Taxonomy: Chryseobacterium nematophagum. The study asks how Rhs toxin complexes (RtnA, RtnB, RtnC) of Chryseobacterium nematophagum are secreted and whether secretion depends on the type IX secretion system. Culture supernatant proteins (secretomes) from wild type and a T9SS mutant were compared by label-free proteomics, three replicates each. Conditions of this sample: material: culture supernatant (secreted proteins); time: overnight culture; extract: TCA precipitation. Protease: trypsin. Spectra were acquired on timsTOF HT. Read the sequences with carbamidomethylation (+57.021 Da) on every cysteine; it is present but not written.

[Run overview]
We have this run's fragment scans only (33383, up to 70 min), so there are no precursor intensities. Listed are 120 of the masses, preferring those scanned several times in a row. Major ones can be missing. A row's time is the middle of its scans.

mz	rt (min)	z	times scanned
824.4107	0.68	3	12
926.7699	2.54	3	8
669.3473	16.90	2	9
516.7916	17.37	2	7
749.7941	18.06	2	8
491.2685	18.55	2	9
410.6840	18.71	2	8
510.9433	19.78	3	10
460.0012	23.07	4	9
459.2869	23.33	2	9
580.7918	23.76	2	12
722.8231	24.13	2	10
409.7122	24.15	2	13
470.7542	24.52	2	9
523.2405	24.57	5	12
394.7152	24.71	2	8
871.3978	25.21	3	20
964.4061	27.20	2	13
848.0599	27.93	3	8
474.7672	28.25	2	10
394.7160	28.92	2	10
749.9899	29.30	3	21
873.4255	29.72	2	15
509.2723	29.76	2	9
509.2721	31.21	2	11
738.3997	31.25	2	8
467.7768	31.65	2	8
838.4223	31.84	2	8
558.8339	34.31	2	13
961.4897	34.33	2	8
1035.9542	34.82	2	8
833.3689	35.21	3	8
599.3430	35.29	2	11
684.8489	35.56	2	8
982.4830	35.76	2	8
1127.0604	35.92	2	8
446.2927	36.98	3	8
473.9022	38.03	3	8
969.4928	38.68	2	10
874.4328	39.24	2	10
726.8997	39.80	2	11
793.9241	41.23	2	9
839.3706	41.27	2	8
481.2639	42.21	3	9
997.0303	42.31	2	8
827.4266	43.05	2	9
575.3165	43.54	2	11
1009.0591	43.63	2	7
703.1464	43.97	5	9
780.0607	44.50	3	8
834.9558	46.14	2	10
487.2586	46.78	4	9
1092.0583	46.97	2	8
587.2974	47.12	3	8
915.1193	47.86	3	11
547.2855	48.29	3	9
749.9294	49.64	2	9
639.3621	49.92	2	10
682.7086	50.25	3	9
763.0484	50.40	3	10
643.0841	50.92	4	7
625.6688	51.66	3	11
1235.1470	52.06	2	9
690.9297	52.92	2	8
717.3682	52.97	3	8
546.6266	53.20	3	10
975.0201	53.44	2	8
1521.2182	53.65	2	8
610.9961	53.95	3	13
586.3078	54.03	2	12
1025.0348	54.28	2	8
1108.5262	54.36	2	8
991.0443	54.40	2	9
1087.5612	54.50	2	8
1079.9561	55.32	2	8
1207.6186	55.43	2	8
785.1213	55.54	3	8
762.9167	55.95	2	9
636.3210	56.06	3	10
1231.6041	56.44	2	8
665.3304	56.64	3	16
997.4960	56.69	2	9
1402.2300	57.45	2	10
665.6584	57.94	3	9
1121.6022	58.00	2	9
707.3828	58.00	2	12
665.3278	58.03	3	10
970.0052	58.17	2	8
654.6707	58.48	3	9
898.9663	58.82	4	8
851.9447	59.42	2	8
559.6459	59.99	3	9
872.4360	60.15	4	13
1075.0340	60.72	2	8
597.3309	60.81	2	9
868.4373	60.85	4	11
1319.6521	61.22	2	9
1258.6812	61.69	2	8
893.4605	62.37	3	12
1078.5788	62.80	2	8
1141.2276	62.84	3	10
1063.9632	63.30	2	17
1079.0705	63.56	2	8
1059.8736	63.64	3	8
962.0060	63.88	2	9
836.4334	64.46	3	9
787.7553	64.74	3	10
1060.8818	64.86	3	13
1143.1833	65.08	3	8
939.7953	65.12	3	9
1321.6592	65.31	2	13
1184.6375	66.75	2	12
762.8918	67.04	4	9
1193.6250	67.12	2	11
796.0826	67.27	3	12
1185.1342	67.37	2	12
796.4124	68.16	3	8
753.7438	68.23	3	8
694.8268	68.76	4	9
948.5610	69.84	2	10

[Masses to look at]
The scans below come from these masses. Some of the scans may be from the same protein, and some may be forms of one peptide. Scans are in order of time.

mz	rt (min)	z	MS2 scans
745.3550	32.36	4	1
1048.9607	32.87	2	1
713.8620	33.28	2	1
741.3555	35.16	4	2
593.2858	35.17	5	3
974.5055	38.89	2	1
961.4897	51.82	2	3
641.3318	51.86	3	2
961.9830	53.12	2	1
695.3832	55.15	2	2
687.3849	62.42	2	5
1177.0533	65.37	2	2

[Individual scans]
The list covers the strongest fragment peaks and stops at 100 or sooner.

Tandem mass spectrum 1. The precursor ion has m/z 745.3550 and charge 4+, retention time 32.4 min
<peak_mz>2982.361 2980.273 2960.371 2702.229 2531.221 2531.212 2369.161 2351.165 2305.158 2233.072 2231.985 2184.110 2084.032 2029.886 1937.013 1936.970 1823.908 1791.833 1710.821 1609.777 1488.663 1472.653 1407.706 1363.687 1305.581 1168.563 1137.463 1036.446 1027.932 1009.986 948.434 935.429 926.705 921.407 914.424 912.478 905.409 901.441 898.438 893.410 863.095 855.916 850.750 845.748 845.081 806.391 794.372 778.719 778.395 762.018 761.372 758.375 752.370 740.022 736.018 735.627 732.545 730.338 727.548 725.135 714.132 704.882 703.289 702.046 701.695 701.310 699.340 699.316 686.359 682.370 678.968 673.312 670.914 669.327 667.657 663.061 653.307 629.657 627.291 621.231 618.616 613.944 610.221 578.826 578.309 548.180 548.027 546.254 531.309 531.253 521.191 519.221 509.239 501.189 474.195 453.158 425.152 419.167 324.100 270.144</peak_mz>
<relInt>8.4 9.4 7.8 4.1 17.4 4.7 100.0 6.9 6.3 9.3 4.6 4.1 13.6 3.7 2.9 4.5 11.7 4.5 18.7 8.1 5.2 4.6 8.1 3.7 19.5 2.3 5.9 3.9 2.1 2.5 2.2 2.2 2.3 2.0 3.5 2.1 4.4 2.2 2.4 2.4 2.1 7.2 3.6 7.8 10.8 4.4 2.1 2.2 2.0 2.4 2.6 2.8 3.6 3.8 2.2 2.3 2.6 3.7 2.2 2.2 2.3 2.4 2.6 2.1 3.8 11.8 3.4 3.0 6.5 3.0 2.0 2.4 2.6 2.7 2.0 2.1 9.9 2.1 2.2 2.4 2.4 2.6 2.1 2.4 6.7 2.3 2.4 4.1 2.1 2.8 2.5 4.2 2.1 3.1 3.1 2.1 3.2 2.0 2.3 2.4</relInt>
Proposed sequence: ANTCYPSTM[Oxidation]IITSDHDDRVVPAHSFK
Posterior probability: 0.90
Protein: prolyl oligopeptidase (D1632_01215, A0A3M7LGG9)
Peak labels:
| m/z | ion |
|---|---|
| 425.152 | int TCY |
| 578.309 | y(10)++ |
| 610.221 | b(5) |
| 669.327 | y(6)-NH3 |
| 686.359 | y(6) |
| 855.916 | y(15)++ |
| 1137.463 | b(10)-H2O |
| 1407.706 | y(12) |
| 1609.777 | y(14) |
| 1710.821 | y(15) |
| 1823.908 | y(16) |
| 1936.970 | y(17) |
| 2084.032 | y(18) |
| 2305.158 | y(21)-CH4SO |
| 2351.165 | y(21)-H2O |
| 2369.161 | y(21) |

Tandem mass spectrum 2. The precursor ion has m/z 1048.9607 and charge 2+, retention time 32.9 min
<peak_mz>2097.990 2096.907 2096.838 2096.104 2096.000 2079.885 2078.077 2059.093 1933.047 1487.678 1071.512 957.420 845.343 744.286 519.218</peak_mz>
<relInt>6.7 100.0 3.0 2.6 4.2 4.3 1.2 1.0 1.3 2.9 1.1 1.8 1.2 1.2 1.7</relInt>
Proposed sequence: ANTCYPSTMIITSDHDDR
Posterior probability: 0.60
Protein: prolyl oligopeptidase (D1632_01215, A0A3M7LGG9), if the peptide is right
Peak labels:
| m/z | ion |
|---|---|
| 744.286 | y(6) |
| 845.343 | y(7) |
| 1071.512 | y(9) |
| 1487.678 | y(13) |
| 2096.907 | prec |

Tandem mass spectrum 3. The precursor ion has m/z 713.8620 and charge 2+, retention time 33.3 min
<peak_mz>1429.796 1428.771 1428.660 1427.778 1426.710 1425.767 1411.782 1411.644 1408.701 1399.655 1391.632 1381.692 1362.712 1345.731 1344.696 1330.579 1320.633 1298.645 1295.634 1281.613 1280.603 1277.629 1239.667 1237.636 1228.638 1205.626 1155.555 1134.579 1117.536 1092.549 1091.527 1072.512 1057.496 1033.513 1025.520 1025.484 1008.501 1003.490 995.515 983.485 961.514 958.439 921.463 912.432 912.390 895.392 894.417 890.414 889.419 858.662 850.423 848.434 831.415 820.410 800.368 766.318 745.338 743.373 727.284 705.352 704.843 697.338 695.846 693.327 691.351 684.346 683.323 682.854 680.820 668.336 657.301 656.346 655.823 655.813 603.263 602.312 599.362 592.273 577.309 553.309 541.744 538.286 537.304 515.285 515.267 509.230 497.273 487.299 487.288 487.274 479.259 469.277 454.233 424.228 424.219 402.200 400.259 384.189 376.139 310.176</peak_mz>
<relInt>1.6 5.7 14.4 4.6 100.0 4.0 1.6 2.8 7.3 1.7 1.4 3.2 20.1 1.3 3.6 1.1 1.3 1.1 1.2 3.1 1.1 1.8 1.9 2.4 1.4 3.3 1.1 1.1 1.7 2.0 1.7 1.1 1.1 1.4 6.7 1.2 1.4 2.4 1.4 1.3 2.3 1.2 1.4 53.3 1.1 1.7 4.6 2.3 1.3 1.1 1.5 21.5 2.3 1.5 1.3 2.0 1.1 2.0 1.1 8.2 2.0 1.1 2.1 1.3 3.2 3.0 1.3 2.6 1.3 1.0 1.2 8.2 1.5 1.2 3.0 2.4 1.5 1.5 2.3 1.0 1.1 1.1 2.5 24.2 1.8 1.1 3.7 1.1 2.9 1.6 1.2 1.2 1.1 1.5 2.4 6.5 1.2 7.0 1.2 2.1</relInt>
Proposed sequence: DGTKIPMM[Oxidation]INYK
Posterior probability: 0.90
Alternative assignments: DGTKIPM[Oxidation]MINYK - 0.05
Positional isomers that this scan does not fully resolve.
Protein: prolyl oligopeptidase (D1632_01215, A0A3M7LGG9)
Peak labels (first sequence):
| m/z | ion |
|---|---|
| 310.176 | y(2) |
| 376.139 | int PMM[Oxidation] |
| 384.189 | b(4)-H2O |
| 400.259 | int GTKI |
| 402.200 | b(4) |
| 424.219 | y(3) |
| 487.288 | a(5) |
| 497.273 | b(5)-H2O |
| 515.285 | b(5) |
| 537.304 | y(4) |
| 577.309 | y(9)++ |
| 603.263 | int PMM[Oxidation]IN |
| 656.346 | y(11)++ |
| 684.346 | y(5) |
| 704.843 | prec-H2O++ |
| 705.352 | prec-NH3++ |
| 743.373 | b(7) |
| 848.434 | y(7)-CH4SO |
| 890.414 | b(8) |
| 895.392 | y(7)-NH3 |
| 912.432 | y(7) |
| 961.514 | y(8)-CH4SO |
| 1003.490 | b(9) |
| 1008.501 | y(8)-NH3 |
| 1025.520 | y(8) |
| 1117.536 | b(10) |
| 1237.636 | y(10)-NH3 |
| 1280.603 | b(11) |
| 1426.710 | prec |

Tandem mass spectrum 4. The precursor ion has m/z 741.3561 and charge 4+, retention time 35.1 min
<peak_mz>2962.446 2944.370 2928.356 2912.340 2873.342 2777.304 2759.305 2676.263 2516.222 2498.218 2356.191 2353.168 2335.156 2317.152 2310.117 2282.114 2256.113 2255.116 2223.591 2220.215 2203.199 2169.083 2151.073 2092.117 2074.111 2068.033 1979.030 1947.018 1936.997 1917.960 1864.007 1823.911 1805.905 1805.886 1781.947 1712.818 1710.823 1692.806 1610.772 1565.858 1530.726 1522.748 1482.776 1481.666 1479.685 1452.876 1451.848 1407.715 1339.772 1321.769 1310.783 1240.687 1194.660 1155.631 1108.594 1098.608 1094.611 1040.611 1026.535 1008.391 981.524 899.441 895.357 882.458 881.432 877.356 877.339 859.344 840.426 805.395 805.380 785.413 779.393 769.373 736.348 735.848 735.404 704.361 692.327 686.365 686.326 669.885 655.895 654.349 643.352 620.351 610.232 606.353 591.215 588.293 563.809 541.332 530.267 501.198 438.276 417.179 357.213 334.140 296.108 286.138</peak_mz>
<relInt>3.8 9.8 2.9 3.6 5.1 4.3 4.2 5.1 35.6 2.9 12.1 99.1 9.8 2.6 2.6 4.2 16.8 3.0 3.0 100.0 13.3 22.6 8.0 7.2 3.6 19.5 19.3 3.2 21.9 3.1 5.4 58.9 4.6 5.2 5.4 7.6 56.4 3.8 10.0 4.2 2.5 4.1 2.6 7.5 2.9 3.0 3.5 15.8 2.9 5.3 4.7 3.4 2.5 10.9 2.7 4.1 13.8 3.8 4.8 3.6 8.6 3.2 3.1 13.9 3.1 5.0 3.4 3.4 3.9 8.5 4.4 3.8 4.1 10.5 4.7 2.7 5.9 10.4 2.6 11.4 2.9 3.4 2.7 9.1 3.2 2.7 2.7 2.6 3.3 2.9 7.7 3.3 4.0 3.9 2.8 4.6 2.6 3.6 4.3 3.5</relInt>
Compared with scan 1, the neutral mass is about 16.00 Da lighter. Recurring here: that scan's b(5), y(6), y(12), y(15), y(16) and y(17). Moved by the same mass: scan 1's y(18) to 2068.033, y(21) to 2353.168.
Proposed sequence: ANTCYPSTMIITSDHDDRVVPAHSFK
Posterior probability: 0.99
Protein: prolyl oligopeptidase (D1632_01215, A0A3M7LGG9)
Peak labels:
| m/z | ion |
|---|---|
| 417.179 | int PSTM |
| 530.267 | int PSTMI |
| 610.232 | b(5) |
| 643.352 | int PSTMII |
| 686.365 | y(6) |
| 704.361 | y(12)++ |
| 805.395 | y(14)++ |
| 877.356 | b(8)-H2O |
| 895.357 | b(8) |
| 1008.391 | b(9)-H2O |
| 1040.611 | y(9) |
| 1155.631 | y(10) |
| 1407.715 | y(12) |
| 1522.748 | y(13) |
| 1692.806 | y(15)-H2O |
| 1710.823 | y(15) |
| 1805.886 | y(16)-H2O |
| 1823.911 | y(16) |
| 1936.997 | y(17) |
| 2068.033 | y(18) |
| 2151.073 | y(19)-H2O |
| 2169.083 | y(19) |
| 2256.113 | y(20) |
| 2335.156 | y(21)-H2O |
| 2353.168 | y(21) |
| 2498.218 | y(22)-H2O |
| 2516.222 | y(22) |
| 2676.263 | y(23) |
| 2759.305 | y(24)-H2O |
| 2777.304 | y(24) |
| 2873.342 | y(25)-H2O |

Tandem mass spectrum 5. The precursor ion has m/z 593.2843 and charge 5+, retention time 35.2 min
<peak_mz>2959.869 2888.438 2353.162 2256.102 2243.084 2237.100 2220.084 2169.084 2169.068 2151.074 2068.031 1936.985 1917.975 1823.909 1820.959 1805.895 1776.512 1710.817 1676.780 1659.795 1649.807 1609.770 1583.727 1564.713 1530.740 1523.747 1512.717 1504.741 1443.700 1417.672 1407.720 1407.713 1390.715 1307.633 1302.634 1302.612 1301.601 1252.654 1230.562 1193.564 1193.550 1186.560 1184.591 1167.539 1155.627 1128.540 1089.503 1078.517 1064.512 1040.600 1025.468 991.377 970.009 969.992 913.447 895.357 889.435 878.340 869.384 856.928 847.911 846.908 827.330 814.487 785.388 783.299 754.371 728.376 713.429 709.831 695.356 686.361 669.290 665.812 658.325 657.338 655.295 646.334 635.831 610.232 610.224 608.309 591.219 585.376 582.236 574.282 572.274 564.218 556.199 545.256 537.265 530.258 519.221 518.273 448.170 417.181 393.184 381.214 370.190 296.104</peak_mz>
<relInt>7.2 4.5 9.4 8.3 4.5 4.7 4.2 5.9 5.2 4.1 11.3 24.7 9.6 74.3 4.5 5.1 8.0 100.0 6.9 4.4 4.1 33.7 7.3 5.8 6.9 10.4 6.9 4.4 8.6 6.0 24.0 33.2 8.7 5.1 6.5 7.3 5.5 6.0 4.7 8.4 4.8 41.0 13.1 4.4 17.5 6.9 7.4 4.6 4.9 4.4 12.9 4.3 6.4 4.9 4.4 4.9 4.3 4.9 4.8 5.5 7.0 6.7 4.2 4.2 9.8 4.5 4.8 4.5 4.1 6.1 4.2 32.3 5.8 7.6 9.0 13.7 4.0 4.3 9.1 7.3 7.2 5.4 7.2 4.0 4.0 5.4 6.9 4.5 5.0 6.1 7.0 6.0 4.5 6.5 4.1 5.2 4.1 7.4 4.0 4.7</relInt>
The same neutral mass as scan 4, in a different charge state and at about the same time. The peaks in common include that scan's y(12), y(15), y(16), y(17), y(18), y(19), y(20) and y(21).
Proposed sequence: ANTCYPSTMIITSDHDDRVVPAHSFK
Posterior probability: 0.99
Protein: prolyl oligopeptidase (D1632_01215, A0A3M7LGG9)
Peak labels:
| m/z | ion |
|---|---|
| 381.214 | y(3) |
| 417.181 | int PSTM |
| 518.273 | y(4) |
| 537.265 | y(14)+++ |
| 582.236 | a(5) |
| 610.232 | b(5) |
| 635.831 | y(11)++ |
| 646.334 | y(17)+++ |
| 686.361 | y(6) |
| 695.356 | y(12)-H2O++ |
| 846.908 | y(15)-H2O++ |
| 878.340 | b(8)-NH3 |
| 895.357 | b(8) |
| 1040.600 | y(9) |
| 1155.627 | y(10) |
| 1252.654 | y(11)-H2O |
| 1407.713 | y(12) |
| 1504.741 | y(13)-H2O |
| 1609.770 | y(14) |
| 1710.817 | y(15) |
| 1805.895 | y(16)-H2O |
| 1823.909 | y(16) |
| 1936.985 | y(17) |
| 2068.031 | y(18) |
| 2151.074 | y(19)-H2O |
| 2169.068 | y(19) |
| 2256.102 | y(20) |
| 2353.162 | y(21) |

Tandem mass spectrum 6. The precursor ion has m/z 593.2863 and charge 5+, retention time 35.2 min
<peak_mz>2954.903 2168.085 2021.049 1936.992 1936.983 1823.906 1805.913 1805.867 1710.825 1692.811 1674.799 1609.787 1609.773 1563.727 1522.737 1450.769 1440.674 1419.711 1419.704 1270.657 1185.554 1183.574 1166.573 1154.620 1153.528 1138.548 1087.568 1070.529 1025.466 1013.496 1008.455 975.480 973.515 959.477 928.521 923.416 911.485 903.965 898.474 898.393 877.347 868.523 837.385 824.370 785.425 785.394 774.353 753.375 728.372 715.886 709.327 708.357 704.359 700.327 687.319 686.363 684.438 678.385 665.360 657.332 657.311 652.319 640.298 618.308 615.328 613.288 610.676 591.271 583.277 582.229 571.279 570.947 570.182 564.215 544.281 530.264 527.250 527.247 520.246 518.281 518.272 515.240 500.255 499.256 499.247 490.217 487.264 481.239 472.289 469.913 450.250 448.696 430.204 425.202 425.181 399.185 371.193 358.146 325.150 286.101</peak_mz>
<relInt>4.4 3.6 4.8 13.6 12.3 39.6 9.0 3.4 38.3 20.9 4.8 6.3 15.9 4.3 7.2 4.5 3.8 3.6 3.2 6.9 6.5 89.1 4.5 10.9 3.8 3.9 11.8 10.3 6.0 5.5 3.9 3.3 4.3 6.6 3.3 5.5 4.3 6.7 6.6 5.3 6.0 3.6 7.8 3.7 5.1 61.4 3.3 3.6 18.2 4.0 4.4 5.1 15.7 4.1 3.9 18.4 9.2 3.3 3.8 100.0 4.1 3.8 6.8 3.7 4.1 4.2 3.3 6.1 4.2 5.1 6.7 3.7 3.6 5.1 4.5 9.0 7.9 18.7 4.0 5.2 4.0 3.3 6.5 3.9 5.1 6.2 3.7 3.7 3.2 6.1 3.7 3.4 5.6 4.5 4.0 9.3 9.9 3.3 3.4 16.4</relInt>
The same neutral mass as scan 4, in a different charge state and at about the same time. Shared peaks include that scan's y(6), y(12)++, y(13), y(15), y(16) and y(17).
Proposed sequence: ANTCYPSTMIITSDHDDRVVPAHSFK
Posterior probability: 0.90
Protein: prolyl oligopeptidase (D1632_01215, A0A3M7LGG9)
Peak labels:
| m/z | ion |
|---|---|
| 469.913 | y(12)+++ |
| 518.272 | y(4) |
| 530.264 | int PSTMI |
| 570.947 | y(15)+++ |
| 571.279 | y(15)+++ isotope |
| 686.363 | y(6) |
| 704.359 | y(12)++ |
| 785.425 | y(7) |
| 877.347 | b(8)-H2O |
| 1270.657 | y(11) |
| 1522.737 | y(13) |
| 1609.773 | y(14) |
| 1692.811 | y(15)-H2O |
| 1710.825 | y(15) |
| 1805.913 | y(16)-H2O |
| 1823.906 | y(16) |
| 1936.992 | y(17) |

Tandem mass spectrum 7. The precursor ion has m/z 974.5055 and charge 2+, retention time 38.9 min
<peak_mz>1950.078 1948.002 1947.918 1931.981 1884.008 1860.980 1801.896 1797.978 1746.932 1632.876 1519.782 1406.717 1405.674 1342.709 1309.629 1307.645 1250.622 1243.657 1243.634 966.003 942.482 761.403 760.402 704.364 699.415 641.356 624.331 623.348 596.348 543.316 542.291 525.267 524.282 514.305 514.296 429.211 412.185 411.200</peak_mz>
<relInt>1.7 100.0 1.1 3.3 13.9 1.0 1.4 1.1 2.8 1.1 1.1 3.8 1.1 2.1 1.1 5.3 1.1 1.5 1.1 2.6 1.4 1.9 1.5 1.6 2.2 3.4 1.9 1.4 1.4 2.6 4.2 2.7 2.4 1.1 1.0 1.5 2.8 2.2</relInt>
Proposed sequence: SNGGLLVGATM[Oxidation]TMRPDLAK
Posterior probability: 0.65
Alternative assignments: SNGGLLVGATMTM[Oxidation]RPDLAK - 0.30
Positional isomers that this scan does not fully resolve.
Protein: prolyl oligopeptidase (D1632_01215, A0A3M7LGG9)
Peak labels (first sequence):
| m/z | ion |
|---|---|
| 411.200 | b(5)-H2O |
| 412.185 | b(5)-NH3 |
| 429.211 | b(5) |
| 514.296 | a(6) |
| 524.282 | b(6)-H2O |
| 525.267 | b(6)-NH3 |
| 542.291 | b(6) |
| 543.316 | y(5) |
| 623.348 | b(7)-H2O |
| 624.331 | b(7)-NH3 |
| 641.356 | b(7) |
| 699.415 | y(6) |
| 760.402 | y(14)++ |
| 966.003 | prec-NH3++ |
| 1250.622 | y(11) |
| 1307.645 | y(12) |
| 1342.709 | y(13)-CH4SO |
| 1405.674 | b(14) |
| 1406.717 | y(13) |
| 1519.782 | y(14) |
| 1632.876 | y(15) |
| 1746.932 | y(17) |
| 1801.896 | b(18) |
| 1860.980 | y(18) |
| 1948.002 | prec |

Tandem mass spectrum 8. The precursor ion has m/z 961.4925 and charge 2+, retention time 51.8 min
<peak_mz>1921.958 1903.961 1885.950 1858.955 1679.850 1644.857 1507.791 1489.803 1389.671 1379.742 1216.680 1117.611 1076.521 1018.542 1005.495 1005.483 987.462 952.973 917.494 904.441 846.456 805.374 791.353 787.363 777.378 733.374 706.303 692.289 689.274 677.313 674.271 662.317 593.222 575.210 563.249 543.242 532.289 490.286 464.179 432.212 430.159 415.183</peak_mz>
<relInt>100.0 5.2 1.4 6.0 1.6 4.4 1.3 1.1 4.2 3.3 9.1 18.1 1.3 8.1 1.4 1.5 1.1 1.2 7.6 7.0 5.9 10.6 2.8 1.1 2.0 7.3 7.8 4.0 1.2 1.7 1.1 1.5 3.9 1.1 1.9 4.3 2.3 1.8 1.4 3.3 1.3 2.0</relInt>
Proposed sequence: IEGDQYVVTAINETLEK
Posterior probability: 0.99
Protein: Riboflavin synthase (D1632_17795, A0A3M7L860)
Peak labels:
| m/z | ion |
|---|---|
| 415.183 | b(4) |
| 430.159 | int EGDQ |
| 464.179 | int GDQY |
| 490.286 | y(4) |
| 543.242 | b(5) |
| 689.274 | b(6)-NH3 |
| 706.303 | b(6) |
| 733.374 | y(6) |
| 777.378 | a(7) |
| 787.363 | b(7)-H2O |
| 805.374 | b(7) |
| 846.456 | y(7) |
| 904.441 | b(8) |
| 917.494 | y(8) |
| 952.973 | prec-NH3++ |
| 1005.483 | b(9) |
| 1018.542 | y(9) |
| 1076.521 | b(10) |
| 1117.611 | y(10) |
| 1216.680 | y(11) |
| 1379.742 | y(12) |
| 1489.803 | y(13)-H2O |
| 1507.791 | y(13) |
| 1679.850 | y(15) |

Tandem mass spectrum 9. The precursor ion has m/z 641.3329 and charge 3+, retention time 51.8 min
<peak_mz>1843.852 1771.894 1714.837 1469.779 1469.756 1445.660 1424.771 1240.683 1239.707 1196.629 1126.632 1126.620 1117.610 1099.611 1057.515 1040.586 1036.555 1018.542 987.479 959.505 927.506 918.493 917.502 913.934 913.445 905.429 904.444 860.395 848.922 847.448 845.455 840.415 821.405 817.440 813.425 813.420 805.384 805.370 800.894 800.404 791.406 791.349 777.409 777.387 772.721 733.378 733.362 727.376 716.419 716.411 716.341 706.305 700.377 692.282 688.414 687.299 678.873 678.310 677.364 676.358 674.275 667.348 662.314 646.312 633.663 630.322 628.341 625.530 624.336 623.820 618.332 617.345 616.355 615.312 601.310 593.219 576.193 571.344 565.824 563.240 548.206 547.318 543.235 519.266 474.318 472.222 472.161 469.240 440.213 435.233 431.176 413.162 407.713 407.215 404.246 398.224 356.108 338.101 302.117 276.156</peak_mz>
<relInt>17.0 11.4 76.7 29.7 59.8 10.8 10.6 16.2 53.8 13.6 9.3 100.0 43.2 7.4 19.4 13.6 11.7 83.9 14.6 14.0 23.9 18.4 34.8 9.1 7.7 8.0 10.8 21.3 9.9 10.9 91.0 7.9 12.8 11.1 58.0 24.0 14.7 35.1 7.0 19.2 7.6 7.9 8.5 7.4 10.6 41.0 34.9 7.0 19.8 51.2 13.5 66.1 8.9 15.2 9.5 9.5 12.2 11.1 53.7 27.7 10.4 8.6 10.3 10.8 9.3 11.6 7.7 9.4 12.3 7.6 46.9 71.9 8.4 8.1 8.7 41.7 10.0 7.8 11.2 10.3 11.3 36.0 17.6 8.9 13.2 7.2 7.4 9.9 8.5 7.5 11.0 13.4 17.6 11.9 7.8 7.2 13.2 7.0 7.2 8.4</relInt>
The same neutral mass as scan 8, in a different charge state and at about the same time. Recurring here: scan 8's b(5), b(6), b(7), b(8), y(6), y(8), y(9) and y(10).
Proposed sequence: IEGDQYVVTAINETLEK
Posterior probability: 0.99
Protein: Riboflavin synthase (D1632_17795, A0A3M7L860)
Peak labels:
| m/z | ion |
|---|---|
| 276.156 | y(2) |
| 543.235 | b(5) |
| 601.310 | y(5)-H2O |
| 678.310 | a(6) |
| 706.305 | b(6) |
| 716.341 | y(6)-NH3 |
| 733.378 | y(6) |
| 805.370 | b(7) |
| 840.415 | y(15)++ |
| 904.444 | b(8) |
| 917.502 | y(8) |
| 987.479 | b(9)-H2O |
| 1018.542 | y(9) |
| 1099.611 | y(10)-H2O |
| 1117.610 | y(10) |

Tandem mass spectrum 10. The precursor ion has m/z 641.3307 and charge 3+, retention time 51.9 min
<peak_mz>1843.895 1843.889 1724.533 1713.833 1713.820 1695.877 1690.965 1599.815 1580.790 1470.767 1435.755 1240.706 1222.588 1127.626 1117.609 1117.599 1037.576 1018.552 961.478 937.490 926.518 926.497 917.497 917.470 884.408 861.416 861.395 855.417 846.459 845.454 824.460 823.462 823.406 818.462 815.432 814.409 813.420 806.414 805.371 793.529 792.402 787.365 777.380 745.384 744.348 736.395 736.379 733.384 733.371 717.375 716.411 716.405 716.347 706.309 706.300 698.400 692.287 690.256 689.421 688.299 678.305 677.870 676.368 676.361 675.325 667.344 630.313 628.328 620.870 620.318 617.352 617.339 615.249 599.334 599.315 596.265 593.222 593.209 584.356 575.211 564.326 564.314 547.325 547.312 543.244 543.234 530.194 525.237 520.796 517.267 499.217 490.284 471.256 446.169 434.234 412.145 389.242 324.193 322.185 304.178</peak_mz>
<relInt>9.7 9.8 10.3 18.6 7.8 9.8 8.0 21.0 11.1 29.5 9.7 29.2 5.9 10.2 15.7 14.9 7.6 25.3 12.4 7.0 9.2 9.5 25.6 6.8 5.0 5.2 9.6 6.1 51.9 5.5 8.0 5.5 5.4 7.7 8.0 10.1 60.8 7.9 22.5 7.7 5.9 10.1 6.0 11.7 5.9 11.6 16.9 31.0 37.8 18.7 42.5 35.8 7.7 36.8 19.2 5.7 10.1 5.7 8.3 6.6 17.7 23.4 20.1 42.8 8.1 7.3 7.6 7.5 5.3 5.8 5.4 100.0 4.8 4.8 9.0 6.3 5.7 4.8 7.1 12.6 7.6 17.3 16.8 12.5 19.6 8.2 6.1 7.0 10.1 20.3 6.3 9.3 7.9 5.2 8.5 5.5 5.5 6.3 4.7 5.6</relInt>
The same neutral mass as scan 8, in a different charge state and at about the same time. The peaks in common include scan 8's b(6), b(7), y(4), y(6), y(7), y(8), y(9) and y(10).
Proposed sequence: IEGDQYVVTAINETLEK
Posterior probability: 0.99
Protein: Riboflavin synthase (D1632_17795, A0A3M7L860)
Peak labels:
| m/z | ion |
|---|---|
| 389.242 | y(3) |
| 490.284 | y(4) |
| 525.237 | b(5)-H2O |
| 543.244 | b(5) |
| 678.305 | a(6) |
| 688.299 | b(6)-H2O |
| 706.300 | b(6) |
| 716.347 | y(6)-NH3 |
| 733.371 | y(6) |
| 745.384 | y(13)-H2O++ |
| 777.380 | a(7) |
| 787.365 | b(7)-H2O |
| 805.371 | b(7) |
| 846.459 | y(7) |
| 917.497 | y(8) |
| 1018.552 | y(9) |
| 1117.609 | y(10) |

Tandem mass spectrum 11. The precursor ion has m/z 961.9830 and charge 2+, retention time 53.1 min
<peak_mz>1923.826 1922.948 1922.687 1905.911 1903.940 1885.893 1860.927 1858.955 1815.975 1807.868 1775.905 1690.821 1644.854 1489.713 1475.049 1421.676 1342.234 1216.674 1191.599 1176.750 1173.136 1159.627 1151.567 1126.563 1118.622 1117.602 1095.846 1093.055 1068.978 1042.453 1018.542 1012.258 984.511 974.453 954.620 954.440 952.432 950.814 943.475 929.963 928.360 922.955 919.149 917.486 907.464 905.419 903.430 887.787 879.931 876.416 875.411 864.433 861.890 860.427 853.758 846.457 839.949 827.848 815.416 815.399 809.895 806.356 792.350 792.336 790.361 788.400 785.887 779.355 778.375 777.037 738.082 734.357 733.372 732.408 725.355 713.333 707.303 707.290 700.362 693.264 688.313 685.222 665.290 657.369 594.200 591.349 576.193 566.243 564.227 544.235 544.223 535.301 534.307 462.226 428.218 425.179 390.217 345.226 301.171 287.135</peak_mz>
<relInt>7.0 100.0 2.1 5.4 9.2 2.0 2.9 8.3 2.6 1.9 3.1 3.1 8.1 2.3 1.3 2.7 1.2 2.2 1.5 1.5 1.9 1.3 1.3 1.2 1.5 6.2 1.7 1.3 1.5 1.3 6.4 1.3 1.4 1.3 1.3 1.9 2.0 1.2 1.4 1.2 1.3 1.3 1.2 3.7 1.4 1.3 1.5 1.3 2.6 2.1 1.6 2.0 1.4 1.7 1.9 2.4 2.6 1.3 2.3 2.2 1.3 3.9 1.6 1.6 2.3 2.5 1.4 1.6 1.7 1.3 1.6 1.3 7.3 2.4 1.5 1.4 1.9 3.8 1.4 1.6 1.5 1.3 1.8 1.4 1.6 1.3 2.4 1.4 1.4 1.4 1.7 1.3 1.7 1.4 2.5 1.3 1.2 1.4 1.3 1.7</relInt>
Relative to scan 9, this peptide measures about 0.97 Da heavier. The peaks in common include scan 9's y(6), y(8), y(9) and y(10). Moved by the same mass: scan 9's b(5) to 544.223, b(6) to 707.290, b(7) to 806.356, b(8) to 905.419.
Proposed sequence: IEGDQ[Deamidated]YVVTAINETLEK
Posterior probability: 0.85
Protein: Riboflavin synthase (D1632_17795, A0A3M7L860)
Peak labels:
| m/z | ion |
|---|---|
| 544.223 | b(5) |
| 707.290 | b(6) |
| 733.372 | y(6) |
| 806.356 | b(7) |
| 846.457 | y(7) |
| 905.419 | b(8) |
| 917.486 | y(8) |
| 1018.542 | y(9) |
| 1117.602 | y(10) |
| 1216.674 | y(11) |
| 1922.948 | prec |

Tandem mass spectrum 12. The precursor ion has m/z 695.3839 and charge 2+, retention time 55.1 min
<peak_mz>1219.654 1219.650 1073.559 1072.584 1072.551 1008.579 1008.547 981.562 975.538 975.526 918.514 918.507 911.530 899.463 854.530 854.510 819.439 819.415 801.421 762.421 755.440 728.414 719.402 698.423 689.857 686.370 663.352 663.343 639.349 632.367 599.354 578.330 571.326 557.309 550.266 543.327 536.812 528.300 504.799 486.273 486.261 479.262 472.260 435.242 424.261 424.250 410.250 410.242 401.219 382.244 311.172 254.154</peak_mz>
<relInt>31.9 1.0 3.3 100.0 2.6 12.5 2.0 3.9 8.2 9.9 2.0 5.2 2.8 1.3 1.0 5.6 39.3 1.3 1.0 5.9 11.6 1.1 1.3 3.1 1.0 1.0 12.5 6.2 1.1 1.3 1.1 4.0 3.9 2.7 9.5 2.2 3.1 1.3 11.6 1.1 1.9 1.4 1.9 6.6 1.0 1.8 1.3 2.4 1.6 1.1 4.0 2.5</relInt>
Proposed sequence: VAFPGVGVLDM[Oxidation]LR
Posterior probability: 0.99
Protein: prolyl oligopeptidase (D1632_01215, A0A3M7LGG9)
Peak labels:
| m/z | ion |
|---|---|
| 311.172 | int PGVG |
| 401.219 | y(7)-H2O++ |
| 410.242 | int PGVGV |
| 435.242 | y(3) |
| 472.260 | b(5) |
| 479.262 | y(9)-H2O++ |
| 543.327 | a(6) |
| 550.266 | y(4) |
| 571.326 | b(6) |
| 599.354 | y(5)-CH4SO |
| 663.352 | y(5) |
| 686.370 | prec-H2O++ |
| 698.423 | y(6)-CH4SO |
| 755.440 | y(7)-CH4SO |
| 762.421 | y(6) |
| 801.421 | y(7)-H2O |
| 819.439 | y(7) |
| 854.510 | y(8)-CH4SO |
| 911.530 | y(9)-CH4SO |
| 918.507 | y(8) |
| 975.526 | y(9) |
| 1008.579 | y(10)-CH4SO |
| 1072.584 | y(10) |
| 1219.650 | y(11) |

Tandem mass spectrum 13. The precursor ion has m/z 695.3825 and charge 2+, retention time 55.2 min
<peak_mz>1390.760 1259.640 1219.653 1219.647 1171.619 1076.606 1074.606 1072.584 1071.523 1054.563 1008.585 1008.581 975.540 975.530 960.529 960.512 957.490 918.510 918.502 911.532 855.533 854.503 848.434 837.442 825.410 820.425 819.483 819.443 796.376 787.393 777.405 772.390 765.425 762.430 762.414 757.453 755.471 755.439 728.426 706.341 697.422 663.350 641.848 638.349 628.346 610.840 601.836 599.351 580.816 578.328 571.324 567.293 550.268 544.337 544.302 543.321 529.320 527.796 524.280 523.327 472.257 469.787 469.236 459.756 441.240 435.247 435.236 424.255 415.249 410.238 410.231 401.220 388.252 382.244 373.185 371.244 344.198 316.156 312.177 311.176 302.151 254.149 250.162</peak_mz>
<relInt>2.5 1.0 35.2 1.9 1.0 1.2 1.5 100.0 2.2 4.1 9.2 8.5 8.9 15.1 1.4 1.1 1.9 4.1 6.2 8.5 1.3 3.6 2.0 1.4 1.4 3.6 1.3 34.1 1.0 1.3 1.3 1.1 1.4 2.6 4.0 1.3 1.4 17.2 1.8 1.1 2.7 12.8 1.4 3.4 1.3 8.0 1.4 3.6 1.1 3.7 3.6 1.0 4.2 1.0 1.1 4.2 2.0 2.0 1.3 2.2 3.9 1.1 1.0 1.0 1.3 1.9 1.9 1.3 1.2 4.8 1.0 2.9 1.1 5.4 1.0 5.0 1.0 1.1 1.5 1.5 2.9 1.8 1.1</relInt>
Same precursor as scan 12 and at about the same time. Recurring here: that scan's y(4), y(5), y(6), y(7), y(8), y(9), y(10) and y(11).
Proposed sequence: VAFPGVGVLDM[Oxidation]LR
Posterior probability: 0.99
Protein: prolyl oligopeptidase (D1632_01215, A0A3M7LGG9)
Peak labels:
| m/z | ion |
|---|---|
| 254.149 | int PGV |
| 302.151 | int FPG |
| 373.185 | int AFPG |
| 401.220 | y(7)-H2O++ |
| 410.238 | int PGVGV |
| 435.236 | y(3) |
| 459.756 | y(8)++ |
| 472.257 | b(5) |
| 523.327 | int PGVGVL |
| 550.268 | y(4) |
| 571.324 | b(6) |
| 599.351 | y(5)-CH4SO |
| 628.346 | b(7) |
| 663.350 | y(5) |
| 755.439 | y(7)-CH4SO |
| 762.414 | y(6) |
| 819.443 | y(7) |
| 911.532 | y(9)-CH4SO |
| 918.510 | y(8) |
| 975.530 | y(9) |
| 1008.585 | y(10)-CH4SO |
| 1054.563 | y(10)-H2O |
| 1072.584 | y(10) |
| 1219.653 | y(11) |

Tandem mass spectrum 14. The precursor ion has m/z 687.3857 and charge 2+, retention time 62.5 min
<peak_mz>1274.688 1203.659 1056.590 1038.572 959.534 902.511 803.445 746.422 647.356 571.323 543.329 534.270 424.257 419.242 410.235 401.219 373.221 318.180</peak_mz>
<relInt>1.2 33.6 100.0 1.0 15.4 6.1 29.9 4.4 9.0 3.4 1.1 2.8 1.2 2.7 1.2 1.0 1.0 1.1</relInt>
Relative to scan 13, the neutral mass is about 15.99 Da lighter. The peaks in common include that scan's b(6). Moved by the same mass: scan 13's y(3) to 419.242, y(4) to 534.270, y(5) to 647.356, y(6) to 746.422, y(7) to 803.445.
Proposed sequence: VAFPGVGVLDMLR
Posterior probability: 0.99
Protein: prolyl oligopeptidase (D1632_01215, A0A3M7LGG9)
Peak labels:
| m/z | ion |
|---|---|
| 318.180 | b(3) |
| 401.219 | int FPGV |
| 419.242 | y(3) |
| 534.270 | y(4) |
| 543.329 | a(6) |
| 571.323 | b(6) |
| 647.356 | y(5) |
| 746.422 | y(6) |
| 803.445 | y(7) |
| 902.511 | y(8) |
| 959.534 | y(9) |
| 1038.572 | y(10)-H2O |
| 1056.590 | y(10) |
| 1203.659 | y(11) |
| 1274.688 | y(12) |

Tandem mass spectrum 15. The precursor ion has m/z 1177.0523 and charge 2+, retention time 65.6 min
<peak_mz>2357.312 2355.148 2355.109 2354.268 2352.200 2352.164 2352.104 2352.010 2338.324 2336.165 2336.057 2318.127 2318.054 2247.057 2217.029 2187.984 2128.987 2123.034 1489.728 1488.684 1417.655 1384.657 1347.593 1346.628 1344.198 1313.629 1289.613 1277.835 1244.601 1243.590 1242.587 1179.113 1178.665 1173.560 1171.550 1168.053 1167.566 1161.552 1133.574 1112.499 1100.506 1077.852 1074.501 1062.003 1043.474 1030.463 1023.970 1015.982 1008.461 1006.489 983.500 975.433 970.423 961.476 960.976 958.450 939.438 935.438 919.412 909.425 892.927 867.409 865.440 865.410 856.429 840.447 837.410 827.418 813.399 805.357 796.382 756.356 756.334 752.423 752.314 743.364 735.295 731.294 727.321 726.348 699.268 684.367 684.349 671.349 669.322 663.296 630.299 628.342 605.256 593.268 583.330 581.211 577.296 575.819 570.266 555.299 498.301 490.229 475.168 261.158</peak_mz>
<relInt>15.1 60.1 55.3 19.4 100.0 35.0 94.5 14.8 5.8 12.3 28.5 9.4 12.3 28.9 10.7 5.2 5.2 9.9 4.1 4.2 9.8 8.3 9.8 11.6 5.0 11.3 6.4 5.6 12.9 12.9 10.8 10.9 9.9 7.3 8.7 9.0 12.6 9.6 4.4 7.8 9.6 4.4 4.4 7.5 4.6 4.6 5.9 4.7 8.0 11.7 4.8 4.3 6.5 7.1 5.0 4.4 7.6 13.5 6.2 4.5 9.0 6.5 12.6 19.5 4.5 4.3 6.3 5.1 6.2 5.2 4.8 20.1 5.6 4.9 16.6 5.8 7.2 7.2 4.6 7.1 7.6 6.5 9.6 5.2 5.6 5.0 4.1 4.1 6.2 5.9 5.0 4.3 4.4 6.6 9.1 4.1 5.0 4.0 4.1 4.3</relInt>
Proposed sequence: NVFEDFIAAGEYLQSNGYTSK
Posterior probability: 0.90
Protein: prolyl oligopeptidase (D1632_01215, A0A3M7LGG9)
Peak labels:
| m/z | ion |
|---|---|
| 490.229 | b(4) |
| 605.256 | b(5) |
| 669.322 | y(6) |
| 735.295 | b(6)-NH3 |
| 752.314 | b(6) |
| 756.356 | y(7) |
| 837.410 | a(7) |
| 865.410 | b(7) |
| 919.412 | b(8)-NH3 |
| 1062.003 | y(19)-NH3++ |
| 1168.053 | prec-H2O++ |
| 1289.613 | y(11) |
| 1346.628 | y(12) |
| 1417.655 | y(13) |
| 1488.684 | y(14) |

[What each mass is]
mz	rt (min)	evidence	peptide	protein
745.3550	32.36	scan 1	ANTCYPSTM[Oxidation]IITSDHDDRVVPAHSFK	prolyl oligopeptidase (A0A3M7LGG9)
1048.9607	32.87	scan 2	ANTCYPSTMIITSDHDDR (uncertain)	prolyl oligopeptidase (A0A3M7LGG9), if the peptide is right
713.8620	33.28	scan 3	DGTKIPMM[Oxidation]INYK (site uncertain)	prolyl oligopeptidase (A0A3M7LGG9)
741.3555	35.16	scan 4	ANTCYPSTMIITSDHDDRVVPAHSFK	prolyl oligopeptidase (A0A3M7LGG9)
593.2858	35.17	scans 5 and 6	ANTCYPSTMIITSDHDDRVVPAHSFK	prolyl oligopeptidase (A0A3M7LGG9)
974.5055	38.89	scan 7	SNGGLLVGATM[Oxidation]TMRPDLAK (site uncertain)	prolyl oligopeptidase (A0A3M7LGG9)
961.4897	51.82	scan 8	IEGDQYVVTAINETLEK	Riboflavin synthase (A0A3M7L860)
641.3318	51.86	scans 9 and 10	IEGDQYVVTAINETLEK	Riboflavin synthase (A0A3M7L860)
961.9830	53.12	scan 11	IEGDQ[Deamidated]YVVTAINETLEK	Riboflavin synthase (A0A3M7L860)
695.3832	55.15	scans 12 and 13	VAFPGVGVLDM[Oxidation]LR	prolyl oligopeptidase (A0A3M7LGG9)
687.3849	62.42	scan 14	VAFPGVGVLDMLR	prolyl oligopeptidase (A0A3M7LGG9)
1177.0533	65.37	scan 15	NVFEDFIAAGEYLQSNGYTSK	prolyl oligopeptidase (A0A3M7LGG9)

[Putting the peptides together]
- Scans 1, 3, 4, 5, 6, 7, 12, 13, 14 and 15: 5 peptides of prolyl oligopeptidase (D1632_01215, A0A3M7LGG9). These scans cover residues 447-458, 525-545, 554-585 and 623-648 of its 701 residues. Scan 2 may belong here too.